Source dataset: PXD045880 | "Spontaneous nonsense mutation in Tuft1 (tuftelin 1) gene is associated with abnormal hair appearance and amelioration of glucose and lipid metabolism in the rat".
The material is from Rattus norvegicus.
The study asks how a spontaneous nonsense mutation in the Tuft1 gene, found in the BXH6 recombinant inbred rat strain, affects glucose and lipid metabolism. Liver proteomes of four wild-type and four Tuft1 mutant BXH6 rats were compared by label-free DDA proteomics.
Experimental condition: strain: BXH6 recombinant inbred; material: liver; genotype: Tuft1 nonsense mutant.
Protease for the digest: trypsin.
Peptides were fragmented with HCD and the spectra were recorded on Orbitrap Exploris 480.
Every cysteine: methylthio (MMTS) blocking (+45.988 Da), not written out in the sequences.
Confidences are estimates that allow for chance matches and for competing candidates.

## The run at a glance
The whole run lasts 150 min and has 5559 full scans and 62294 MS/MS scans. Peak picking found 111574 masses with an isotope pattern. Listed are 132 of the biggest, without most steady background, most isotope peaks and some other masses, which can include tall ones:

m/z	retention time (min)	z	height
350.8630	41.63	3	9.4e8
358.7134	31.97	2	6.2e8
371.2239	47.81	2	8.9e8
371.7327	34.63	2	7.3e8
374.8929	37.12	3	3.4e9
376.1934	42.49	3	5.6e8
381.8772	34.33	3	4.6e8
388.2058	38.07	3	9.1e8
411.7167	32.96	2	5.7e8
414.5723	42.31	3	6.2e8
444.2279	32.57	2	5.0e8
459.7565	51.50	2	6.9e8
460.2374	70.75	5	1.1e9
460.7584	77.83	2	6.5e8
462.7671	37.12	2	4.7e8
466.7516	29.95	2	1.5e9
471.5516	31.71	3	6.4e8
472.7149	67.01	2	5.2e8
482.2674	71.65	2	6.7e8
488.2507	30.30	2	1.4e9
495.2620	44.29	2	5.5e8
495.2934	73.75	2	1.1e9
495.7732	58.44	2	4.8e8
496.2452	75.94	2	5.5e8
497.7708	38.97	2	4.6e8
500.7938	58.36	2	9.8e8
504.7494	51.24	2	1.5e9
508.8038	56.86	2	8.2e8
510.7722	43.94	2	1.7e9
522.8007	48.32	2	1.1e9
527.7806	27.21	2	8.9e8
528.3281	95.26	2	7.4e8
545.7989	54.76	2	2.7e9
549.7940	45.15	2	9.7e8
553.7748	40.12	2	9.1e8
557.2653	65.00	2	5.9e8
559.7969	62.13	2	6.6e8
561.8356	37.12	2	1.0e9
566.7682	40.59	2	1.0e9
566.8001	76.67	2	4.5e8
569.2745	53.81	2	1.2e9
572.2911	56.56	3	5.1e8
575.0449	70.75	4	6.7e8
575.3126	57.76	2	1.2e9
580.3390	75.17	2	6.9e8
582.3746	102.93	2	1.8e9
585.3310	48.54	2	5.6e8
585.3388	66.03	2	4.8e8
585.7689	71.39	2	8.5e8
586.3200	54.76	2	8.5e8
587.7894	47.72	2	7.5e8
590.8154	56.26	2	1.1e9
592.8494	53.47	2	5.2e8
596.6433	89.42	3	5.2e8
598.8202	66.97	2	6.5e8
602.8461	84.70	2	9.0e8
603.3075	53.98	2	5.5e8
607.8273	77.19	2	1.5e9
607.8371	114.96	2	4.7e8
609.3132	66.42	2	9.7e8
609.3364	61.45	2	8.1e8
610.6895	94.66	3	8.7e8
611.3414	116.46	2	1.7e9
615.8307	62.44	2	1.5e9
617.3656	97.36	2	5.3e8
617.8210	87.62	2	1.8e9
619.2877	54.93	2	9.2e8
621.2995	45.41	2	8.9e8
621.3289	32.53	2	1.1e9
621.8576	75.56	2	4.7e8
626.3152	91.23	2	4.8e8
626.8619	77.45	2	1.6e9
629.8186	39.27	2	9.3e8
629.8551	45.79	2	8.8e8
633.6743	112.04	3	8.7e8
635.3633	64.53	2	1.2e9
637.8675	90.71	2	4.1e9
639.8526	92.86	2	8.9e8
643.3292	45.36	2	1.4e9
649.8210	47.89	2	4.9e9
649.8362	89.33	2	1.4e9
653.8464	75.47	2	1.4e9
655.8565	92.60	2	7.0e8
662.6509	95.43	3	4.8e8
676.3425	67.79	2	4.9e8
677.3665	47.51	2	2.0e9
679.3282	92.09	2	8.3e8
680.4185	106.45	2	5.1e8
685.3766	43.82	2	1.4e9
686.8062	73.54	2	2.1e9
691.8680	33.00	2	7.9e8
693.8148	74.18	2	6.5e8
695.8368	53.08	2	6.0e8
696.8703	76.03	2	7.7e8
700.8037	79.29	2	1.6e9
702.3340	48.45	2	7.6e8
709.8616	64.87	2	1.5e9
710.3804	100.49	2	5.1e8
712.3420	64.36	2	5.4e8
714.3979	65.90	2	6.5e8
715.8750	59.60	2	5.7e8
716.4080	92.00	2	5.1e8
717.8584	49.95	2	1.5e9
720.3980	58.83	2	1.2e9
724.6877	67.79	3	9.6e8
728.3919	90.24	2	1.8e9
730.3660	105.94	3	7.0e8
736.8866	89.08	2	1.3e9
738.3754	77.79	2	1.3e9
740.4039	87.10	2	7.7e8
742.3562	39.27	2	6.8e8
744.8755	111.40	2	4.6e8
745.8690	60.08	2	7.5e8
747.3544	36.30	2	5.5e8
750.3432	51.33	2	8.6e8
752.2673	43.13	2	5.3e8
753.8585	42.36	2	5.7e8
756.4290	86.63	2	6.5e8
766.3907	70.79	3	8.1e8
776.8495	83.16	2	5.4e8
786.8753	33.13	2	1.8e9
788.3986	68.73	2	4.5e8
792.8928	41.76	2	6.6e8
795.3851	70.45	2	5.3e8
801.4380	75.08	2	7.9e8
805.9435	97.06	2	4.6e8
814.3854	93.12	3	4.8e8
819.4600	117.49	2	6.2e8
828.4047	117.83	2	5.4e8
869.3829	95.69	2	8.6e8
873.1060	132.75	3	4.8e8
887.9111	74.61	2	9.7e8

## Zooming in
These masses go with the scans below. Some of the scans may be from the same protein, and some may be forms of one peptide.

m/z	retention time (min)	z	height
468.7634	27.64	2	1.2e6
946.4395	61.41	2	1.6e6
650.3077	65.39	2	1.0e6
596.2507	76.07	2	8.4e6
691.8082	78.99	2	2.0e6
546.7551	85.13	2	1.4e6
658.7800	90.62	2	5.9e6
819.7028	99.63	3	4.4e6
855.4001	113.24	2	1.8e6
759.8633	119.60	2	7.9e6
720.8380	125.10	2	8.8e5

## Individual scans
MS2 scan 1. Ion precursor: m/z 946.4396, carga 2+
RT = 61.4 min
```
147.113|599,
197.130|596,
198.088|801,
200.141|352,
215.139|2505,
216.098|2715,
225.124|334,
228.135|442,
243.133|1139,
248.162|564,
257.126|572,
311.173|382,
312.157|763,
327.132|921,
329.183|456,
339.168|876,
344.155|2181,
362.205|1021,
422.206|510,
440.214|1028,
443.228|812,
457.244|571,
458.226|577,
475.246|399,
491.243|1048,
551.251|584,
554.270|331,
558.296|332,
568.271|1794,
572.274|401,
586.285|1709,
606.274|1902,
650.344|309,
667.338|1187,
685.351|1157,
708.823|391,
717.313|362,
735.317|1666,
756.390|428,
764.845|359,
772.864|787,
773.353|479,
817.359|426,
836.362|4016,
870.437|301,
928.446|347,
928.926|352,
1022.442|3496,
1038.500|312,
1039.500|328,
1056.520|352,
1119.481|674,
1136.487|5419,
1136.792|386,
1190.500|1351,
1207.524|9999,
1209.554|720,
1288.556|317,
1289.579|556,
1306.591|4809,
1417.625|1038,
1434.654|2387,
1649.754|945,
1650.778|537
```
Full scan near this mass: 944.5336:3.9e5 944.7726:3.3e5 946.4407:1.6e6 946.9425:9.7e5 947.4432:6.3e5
Call: EISQQVANWTEDENTK
Match confidence: firm
Source protein: Polyamine oxidase (Paox, A0A8I6AEP5)
Peak annotations: 147.11 -> y1+, 248.16 -> y2+, 362.21 -> y3+, 491.24 -> y4+, 606.27 -> y5+, 735.32 -> y6+, 836.36 -> y7+, 1022.44 -> y8+, 1136.49 -> y9+, 1207.52 -> y10+, 1306.59 -> y11+, 1434.65 -> y12+, 1649.75 -> y14+, 243.13 -> b2+, 458.23 -> b4+, 586.29 -> b5+, 685.35 -> b6+, 756.39 -> b7+, 870.44 -> b8+, 1056.52 -> b9+, 717.31 -> y6-H2O+, 1190.50 -> y10-NH3+, 1289.58 -> y11-NH3+, 1417.63 -> y12-NH3+, 708.82 -> y12-H2O++, 773.35 -> y13-NH3++, 225.12 -> b2-H2O+, 312.16 -> b3-H2O+, 440.21 -> b4-H2O+, 568.27 -> b5-H2O+, 667.34 -> b6-H2O+, 1038.50 -> b9-H2O+, 215.14 -> a2+, 198.09 -> int(SQ-H2O), 200.14 -> int(QV-CO), 216.10 -> int(SQ), 228.14 -> int(QV), 257.13 -> int(QQ), 311.17 -> int(ISQ-H2O), 329.18 -> int(ISQ), 344.16 -> int(SQQ), 443.23 -> int(SQQV), 457.24 -> int(ISQQ), 1039.50 -> b9-H2O+ iso1

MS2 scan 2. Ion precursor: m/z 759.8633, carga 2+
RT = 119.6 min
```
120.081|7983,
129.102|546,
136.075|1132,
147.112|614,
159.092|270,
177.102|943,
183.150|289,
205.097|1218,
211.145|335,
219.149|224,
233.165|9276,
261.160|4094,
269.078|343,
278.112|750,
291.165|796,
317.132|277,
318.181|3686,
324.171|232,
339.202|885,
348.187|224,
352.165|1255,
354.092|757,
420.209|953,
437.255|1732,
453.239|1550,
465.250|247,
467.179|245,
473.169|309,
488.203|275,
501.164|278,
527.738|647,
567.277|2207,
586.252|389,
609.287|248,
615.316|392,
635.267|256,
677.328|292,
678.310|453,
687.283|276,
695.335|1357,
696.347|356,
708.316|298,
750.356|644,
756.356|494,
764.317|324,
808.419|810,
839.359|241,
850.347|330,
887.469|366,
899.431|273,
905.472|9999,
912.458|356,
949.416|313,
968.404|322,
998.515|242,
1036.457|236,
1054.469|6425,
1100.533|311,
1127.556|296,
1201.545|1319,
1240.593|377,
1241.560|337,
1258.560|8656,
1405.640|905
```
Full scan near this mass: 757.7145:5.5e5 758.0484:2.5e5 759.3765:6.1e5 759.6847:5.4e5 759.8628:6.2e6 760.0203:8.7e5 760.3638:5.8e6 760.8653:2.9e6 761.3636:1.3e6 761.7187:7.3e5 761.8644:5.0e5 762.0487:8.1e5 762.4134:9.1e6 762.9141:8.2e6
Call: LFGFCPLQFEGSK
Match confidence: firm
Source protein: Macrophage mannose receptor 1 (Mrc1, D3ZD31)
Peak annotations: 147.11 -> y1+, 291.17 -> y3+, 420.21 -> y4+, 567.28 -> y5+, 695.34 -> y6+, 808.42 -> y7+, 905.47 -> y8+, 453.24 -> y8++, 1054.47 -> y9+, 527.74 -> y9++, 1201.55 -> y10+, 1258.56 -> y11+, 261.16 -> b2+, 318.18 -> b3+, 465.25 -> b4+, 129.10 -> y1-H2O+, 677.33 -> y6-H2O+, 678.31 -> y6-NH3+, 887.47 -> y8-H2O+, 1036.46 -> y9-H2O+, 233.17 -> a2+, 437.26 -> a4+, 177.10 -> int(FG-CO), 183.15 -> int(PL-CO), 205.10 -> int(FG), 211.15 -> int(PL), 339.20 -> int(PLQ), 352.17 -> int(FGF), 354.09 -> int(GFC), 488.20 -> int(CPLQ), 501.16 -> int(FGFC), 615.32 -> int(PLQFE), 120.08 -> imm F

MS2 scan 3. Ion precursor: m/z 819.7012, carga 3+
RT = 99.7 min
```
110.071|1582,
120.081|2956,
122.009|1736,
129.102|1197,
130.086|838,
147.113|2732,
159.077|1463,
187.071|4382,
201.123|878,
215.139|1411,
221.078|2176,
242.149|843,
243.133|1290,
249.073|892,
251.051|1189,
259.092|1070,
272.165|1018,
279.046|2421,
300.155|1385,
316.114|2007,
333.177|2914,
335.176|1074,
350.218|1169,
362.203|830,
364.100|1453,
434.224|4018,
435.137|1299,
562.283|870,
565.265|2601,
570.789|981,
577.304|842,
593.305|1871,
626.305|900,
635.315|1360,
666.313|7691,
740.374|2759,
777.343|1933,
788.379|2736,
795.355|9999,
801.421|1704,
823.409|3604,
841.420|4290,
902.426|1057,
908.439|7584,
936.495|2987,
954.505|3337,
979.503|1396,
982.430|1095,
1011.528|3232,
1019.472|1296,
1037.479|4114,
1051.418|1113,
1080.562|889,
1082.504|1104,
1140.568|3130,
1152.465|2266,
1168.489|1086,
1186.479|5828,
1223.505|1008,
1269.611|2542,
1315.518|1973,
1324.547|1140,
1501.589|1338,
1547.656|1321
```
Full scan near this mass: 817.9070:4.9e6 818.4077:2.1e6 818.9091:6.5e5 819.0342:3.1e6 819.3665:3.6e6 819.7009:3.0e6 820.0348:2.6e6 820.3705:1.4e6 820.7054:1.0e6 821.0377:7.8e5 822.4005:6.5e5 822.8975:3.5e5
Call: CVDALSAISVQTATCNPEAESQK
Match confidence: firm
Source protein: Macrophage mannose receptor 1 (Mrc1, D3ZD31)
Peak annotations: 147.11 -> y1+, 362.20 -> y3+, 562.28 -> y5+, 788.38 -> y7+, 902.43 -> y8+, 1051.42 -> y9+, 1152.47 -> y10+, 1223.51 -> y11+, 1324.55 -> y12+, 249.07 -> b2+, 364.10 -> b3+, 435.14 -> b4+, 129.10 -> y1-H2O+, 130.09 -> y1-NH3+, 122.01 -> a1+, 221.08 -> a2+

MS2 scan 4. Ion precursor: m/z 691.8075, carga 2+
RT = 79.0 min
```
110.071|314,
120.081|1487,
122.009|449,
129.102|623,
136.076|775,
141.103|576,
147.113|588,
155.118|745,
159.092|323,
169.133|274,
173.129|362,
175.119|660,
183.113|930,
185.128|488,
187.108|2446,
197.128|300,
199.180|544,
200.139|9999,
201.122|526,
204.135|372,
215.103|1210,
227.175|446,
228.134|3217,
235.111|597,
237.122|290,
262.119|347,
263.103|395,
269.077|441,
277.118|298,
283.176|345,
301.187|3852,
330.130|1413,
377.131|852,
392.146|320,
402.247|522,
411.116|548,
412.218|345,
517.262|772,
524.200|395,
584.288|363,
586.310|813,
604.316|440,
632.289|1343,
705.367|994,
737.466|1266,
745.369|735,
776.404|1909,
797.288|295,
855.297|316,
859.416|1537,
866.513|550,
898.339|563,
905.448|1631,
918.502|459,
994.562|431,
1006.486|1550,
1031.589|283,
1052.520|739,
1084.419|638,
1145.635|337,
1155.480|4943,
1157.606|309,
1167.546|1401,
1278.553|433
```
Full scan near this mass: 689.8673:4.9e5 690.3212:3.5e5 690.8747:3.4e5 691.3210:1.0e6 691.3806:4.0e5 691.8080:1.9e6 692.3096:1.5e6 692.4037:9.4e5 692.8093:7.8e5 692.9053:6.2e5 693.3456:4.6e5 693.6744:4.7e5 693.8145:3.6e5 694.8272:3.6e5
Call: NICFNIDSEPGK
Match confidence: firm
Source protein: Inter-alpha-trypsin inhibitor heavy chain 2 (Itih2, A0A8I5ZVC4)
Peak annotations: 147.11 -> y1+, 204.14 -> y2+, 301.19 -> y3+, 517.26 -> y5+, 632.29 -> y6+, 745.37 -> y7+, 859.42 -> y8+, 1006.49 -> y9+, 1155.48 -> y10+, 228.13 -> b2+, 377.13 -> b3+, 524.20 -> b4+, 129.10 -> y1-H2O+, 187.11 -> y2-NH3+, 283.18 -> y3-H2O+, 412.22 -> y4-H2O+, 200.14 -> a2+, 262.12 -> int(FN), 411.12 -> int(CFN), 120.08 -> imm F

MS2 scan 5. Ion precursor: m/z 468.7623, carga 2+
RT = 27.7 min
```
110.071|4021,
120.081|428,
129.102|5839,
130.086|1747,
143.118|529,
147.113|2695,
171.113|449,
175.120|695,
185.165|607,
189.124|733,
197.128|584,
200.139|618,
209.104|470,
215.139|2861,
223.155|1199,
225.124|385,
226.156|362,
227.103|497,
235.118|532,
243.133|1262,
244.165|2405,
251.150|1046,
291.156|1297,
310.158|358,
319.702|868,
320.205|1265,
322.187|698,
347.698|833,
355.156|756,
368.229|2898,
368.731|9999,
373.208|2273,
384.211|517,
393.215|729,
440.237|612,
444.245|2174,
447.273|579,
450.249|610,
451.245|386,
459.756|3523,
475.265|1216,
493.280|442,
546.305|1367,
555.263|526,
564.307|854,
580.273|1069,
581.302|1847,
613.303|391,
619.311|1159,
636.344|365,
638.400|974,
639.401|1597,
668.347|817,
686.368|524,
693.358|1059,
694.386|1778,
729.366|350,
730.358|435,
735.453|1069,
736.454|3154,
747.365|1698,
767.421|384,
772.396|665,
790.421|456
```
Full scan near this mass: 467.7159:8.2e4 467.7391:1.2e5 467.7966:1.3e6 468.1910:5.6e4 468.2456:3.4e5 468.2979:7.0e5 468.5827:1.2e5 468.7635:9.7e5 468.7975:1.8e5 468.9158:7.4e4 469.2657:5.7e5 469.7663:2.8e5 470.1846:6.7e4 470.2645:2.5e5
Call: HIEEALPK
Match confidence: firm
Source protein: Interferon-induced protein with tetratricopeptide repeats 1B-like (Ifit1bl, A0ABK0L9D4)
Peak annotations: 147.11 -> y1+, 244.17 -> y2+, 686.37 -> y6+, 251.15 -> b2+, 580.27 -> b5+, 693.36 -> b6+, 129.10 -> y1-H2O+, 130.09 -> y1-NH3+, 226.16 -> y2-H2O+, 772.40 -> b7-H2O+, 223.16 -> a2+, 459.76 -> precursor-H2O++, 110.07 -> imm H

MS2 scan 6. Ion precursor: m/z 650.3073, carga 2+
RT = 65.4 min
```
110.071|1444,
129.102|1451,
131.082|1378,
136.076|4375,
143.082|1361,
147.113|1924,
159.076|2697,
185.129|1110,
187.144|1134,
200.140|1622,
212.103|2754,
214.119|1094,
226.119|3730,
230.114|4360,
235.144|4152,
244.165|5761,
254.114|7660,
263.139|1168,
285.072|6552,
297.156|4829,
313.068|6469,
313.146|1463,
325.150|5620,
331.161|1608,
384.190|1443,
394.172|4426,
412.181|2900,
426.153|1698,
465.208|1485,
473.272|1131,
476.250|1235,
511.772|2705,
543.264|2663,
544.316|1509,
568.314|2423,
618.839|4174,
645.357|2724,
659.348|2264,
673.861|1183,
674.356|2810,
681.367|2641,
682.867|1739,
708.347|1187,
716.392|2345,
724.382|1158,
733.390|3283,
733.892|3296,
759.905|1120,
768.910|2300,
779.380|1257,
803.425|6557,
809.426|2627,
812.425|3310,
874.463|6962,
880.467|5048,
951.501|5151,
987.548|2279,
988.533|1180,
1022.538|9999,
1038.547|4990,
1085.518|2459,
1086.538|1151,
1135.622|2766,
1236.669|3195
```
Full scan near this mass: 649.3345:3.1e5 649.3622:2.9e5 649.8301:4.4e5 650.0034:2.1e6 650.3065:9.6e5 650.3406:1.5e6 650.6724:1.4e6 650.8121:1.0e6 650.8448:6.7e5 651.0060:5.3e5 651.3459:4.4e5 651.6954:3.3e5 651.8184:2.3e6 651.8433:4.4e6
Call: CYIASAGADALAK
Match confidence: firm
Source protein: Striatin (Strn, P70483)
Peak annotations: 147.11 -> y1+, 645.36 -> y7+, 716.39 -> y8+, 803.43 -> y9+, 874.46 -> y10+, 987.55 -> y11+, 313.07 -> b2+, 426.15 -> b3+, 129.10 -> y1-H2O+, 200.14 -> y2-H2O+, 285.07 -> a2+, 212.10 -> int(ASA-H2O), 230.11 -> int(ASA), 136.08 -> imm Y

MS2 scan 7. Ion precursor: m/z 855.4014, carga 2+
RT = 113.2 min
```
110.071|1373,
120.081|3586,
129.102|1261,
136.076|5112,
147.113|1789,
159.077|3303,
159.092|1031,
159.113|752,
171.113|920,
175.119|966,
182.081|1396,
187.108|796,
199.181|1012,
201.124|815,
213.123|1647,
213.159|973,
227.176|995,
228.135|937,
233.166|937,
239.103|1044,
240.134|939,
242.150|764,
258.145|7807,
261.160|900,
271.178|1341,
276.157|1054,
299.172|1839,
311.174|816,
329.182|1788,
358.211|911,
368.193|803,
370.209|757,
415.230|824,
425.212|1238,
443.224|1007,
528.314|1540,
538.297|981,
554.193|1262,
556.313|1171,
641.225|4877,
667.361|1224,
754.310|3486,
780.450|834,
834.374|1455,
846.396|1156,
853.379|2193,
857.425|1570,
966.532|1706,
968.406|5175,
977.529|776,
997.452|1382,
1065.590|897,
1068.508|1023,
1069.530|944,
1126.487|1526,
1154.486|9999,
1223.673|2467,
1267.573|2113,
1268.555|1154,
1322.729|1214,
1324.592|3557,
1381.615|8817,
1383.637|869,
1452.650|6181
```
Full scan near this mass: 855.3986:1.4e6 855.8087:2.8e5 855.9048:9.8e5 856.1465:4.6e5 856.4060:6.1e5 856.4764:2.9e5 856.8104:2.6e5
Call: TGVAGGLWDVLSCEEK
Match confidence: firm
Source protein: Macrophage mannose receptor 1 (Mrc1, D3ZD31)
Peak annotations: 147.11 -> y1+, 276.16 -> y2+, 554.19 -> y4+, 641.23 -> y5+, 754.31 -> y6+, 853.38 -> y7+, 968.41 -> y8+, 1154.49 -> y9+, 1267.57 -> y10+, 1324.59 -> y11+, 1381.62 -> y12+, 1452.65 -> y13+, 159.08 -> b2+, 258.15 -> b3+, 329.18 -> b4+, 443.22 -> b6+, 556.31 -> b7+, 129.10 -> y1-H2O+, 240.13 -> b3-H2O+, 311.17 -> b4-H2O+, 368.19 -> b5-H2O+, 425.21 -> b6-H2O+, 538.30 -> b7-H2O+, 415.23 -> a6+, 528.31 -> a7+, 846.40 -> precursor-H2O++, 171.11 -> int(VA), 201.12 -> int(LS), 213.16 -> int(VL), 228.14 -> int(GVA), 299.17 -> int(AGGL), 159.09 -> imm W

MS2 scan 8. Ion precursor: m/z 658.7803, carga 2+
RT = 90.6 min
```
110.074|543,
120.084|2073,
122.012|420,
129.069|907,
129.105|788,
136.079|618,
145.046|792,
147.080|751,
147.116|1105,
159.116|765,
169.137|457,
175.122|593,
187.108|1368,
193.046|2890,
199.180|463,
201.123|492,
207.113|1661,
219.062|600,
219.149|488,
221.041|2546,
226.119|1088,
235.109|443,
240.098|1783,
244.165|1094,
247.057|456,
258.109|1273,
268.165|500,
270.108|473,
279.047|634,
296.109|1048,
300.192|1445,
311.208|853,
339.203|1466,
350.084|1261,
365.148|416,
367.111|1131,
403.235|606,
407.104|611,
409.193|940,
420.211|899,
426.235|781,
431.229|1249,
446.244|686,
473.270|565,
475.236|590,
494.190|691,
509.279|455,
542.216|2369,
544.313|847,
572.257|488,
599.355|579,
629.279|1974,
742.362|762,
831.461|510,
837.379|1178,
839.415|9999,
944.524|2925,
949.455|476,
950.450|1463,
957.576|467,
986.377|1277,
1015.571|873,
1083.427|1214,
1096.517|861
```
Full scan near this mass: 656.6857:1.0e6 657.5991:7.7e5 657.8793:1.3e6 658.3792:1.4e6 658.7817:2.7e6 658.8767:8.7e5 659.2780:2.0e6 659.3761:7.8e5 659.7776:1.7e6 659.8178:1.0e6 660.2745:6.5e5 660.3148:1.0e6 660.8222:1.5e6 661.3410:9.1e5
Call: ACEQPLGYICK
Match confidence: firm
Source protein: Macrophage mannose receptor 1 (Mrc1, D3ZD31)
Peak annotations: 296.11 -> y2+, 409.19 -> y3+, 572.26 -> y4+, 629.28 -> y5+, 742.36 -> y6+, 839.42 -> y7+, 420.21 -> y7++, 1096.52 -> y9+, 221.04 -> b2+, 350.08 -> b3+, 950.45 -> y8-NH3+, 193.05 -> a2+, 268.17 -> int(PLG), 339.20 -> int(QPL), 407.10 -> int(CEQ), 431.23 -> int(PLGY), 544.31 -> int(PLGYI)

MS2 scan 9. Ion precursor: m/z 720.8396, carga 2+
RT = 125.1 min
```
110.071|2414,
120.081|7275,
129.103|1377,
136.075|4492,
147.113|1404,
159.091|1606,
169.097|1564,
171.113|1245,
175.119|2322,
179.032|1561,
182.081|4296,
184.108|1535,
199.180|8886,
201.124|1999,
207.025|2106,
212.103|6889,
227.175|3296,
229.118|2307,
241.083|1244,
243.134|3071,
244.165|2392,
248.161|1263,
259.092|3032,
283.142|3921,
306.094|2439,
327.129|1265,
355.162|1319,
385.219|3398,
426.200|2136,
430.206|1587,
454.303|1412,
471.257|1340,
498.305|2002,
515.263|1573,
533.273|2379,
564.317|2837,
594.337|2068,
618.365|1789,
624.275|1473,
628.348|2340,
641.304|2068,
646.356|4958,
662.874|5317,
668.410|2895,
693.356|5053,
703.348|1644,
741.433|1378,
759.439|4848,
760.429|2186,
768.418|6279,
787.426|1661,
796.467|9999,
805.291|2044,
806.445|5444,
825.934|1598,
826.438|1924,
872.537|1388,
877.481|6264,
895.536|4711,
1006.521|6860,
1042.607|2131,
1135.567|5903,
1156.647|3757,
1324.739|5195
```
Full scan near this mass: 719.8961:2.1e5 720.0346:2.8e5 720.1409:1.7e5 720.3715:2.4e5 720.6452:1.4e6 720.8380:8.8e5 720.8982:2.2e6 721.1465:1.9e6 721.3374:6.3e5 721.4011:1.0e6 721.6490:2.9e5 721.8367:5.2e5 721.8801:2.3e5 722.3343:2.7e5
Call: GCVEEALEFLER
Match confidence: good
Source protein: Interferon-induced protein with tetratricopeptide repeats 1B-like (Ifit1bl, A0ABK0L9D4)
Peak annotations: 175.12 -> y1+, 564.32 -> y4+, 693.36 -> y5+, 806.45 -> y6+, 877.48 -> y7+, 1006.52 -> y8+, 1135.57 -> y9+, 207.03 -> b2+, 306.09 -> b3+, 179.03 -> a2+, 120.08 -> imm F

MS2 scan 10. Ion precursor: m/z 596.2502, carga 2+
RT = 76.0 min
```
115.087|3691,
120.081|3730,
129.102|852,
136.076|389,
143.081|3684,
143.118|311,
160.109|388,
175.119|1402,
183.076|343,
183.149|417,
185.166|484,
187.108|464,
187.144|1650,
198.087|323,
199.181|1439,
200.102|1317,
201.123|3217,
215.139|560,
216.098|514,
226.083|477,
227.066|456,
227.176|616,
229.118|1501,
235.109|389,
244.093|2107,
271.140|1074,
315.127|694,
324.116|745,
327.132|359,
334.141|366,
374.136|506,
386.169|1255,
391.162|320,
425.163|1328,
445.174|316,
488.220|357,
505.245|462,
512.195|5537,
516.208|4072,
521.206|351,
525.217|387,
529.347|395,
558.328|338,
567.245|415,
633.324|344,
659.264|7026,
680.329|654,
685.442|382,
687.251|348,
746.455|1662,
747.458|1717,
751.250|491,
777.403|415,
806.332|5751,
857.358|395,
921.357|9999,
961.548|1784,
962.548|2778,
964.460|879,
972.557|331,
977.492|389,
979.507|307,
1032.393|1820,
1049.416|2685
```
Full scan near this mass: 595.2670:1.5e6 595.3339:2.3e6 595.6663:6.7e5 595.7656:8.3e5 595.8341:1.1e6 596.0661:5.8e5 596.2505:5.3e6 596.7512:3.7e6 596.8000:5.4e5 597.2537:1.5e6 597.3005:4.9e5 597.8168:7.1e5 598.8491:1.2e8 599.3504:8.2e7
Call: AAQDFFSTCR
Match confidence: firm
Source protein: Uroporphyrinogen decarboxylase (Urod, A0A9K3Y7K6)
Peak annotations: 175.12 -> y1+, 324.12 -> y2+, 425.16 -> y3+, 512.20 -> y4+, 659.26 -> y5+, 806.33 -> y6+, 921.36 -> y7+, 1049.42 -> y8+, 525.22 -> y8++, 143.08 -> b2+, 271.14 -> b3+, 386.17 -> b4+, 1032.39 -> y8-NH3+, 516.21 -> b5-NH3+, 115.09 -> a2+, 200.10 -> int(AQ), 216.10 -> int(QD-CO), 235.11 -> int(FS), 244.09 -> int(QD), 315.13 -> int(AQD), 391.16 -> int(QDF), 120.08 -> imm F

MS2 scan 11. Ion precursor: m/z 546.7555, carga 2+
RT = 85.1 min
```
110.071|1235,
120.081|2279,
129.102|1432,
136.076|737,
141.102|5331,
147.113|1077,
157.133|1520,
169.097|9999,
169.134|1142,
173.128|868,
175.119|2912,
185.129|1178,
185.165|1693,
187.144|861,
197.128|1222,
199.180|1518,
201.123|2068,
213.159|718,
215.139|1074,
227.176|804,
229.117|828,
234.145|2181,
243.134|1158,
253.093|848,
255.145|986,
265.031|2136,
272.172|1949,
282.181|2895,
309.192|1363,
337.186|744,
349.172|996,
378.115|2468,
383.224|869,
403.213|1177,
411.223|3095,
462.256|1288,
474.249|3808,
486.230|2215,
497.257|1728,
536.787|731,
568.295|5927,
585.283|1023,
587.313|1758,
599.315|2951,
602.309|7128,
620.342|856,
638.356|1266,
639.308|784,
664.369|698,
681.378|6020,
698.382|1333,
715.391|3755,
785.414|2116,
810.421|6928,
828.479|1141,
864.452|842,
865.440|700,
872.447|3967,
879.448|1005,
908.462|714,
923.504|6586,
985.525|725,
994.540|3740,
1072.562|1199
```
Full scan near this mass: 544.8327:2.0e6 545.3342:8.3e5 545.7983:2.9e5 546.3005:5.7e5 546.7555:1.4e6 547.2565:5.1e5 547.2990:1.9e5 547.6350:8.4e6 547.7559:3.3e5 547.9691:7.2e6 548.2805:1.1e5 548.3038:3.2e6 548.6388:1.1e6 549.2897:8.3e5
Call: CDLLQAMPR
Match confidence: firm
Source protein: Divergent protein kinase domain 2A (Dipk2a, A0A0G2K1M5)
Peak annotations: 175.12 -> y1+, 272.17 -> y2+, 403.21 -> y3+, 474.25 -> y4+, 602.31 -> y5+, 715.39 -> y6+, 828.48 -> y7+, 265.03 -> b2+, 378.12 -> b3+, 255.15 -> y2-NH3+, 229.12 -> y4-NH3++, 585.28 -> y5-NH3+

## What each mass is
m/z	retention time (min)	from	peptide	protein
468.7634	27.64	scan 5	HIEEALPK	Ifit1bl
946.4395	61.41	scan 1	EISQQVANWTEDENTK	Paox
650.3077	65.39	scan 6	CYIASAGADALAK	Strn
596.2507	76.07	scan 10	AAQDFFSTCR	Urod
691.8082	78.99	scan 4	NICFNIDSEPGK	Itih2
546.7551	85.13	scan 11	CDLLQAMPR	Dipk2a
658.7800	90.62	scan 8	ACEQPLGYICK	Mrc1
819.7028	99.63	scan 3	CVDALSAISVQTATCNPEAESQK	Mrc1
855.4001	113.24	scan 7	TGVAGGLWDVLSCEEK	Mrc1
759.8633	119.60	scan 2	LFGFCPLQFEGSK	Mrc1
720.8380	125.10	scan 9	GCVEEALEFLER	Ifit1bl

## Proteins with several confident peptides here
- Scans 2, 3, 7 and 8: 4 peptides of Macrophage mannose receptor 1 (Mrc1, D3ZD31). These scans cover residues 42-64, 212-224, 484-494 and 612-627 of its 1463 residues.
- Scans 5 and 9: 2 peptides of Interferon-induced protein with tetratricopeptide repeats 1B-like (Ifit1bl, A0ABK0L9D4). These scans cover residues 251-258 and 277-288 of its 487 residues.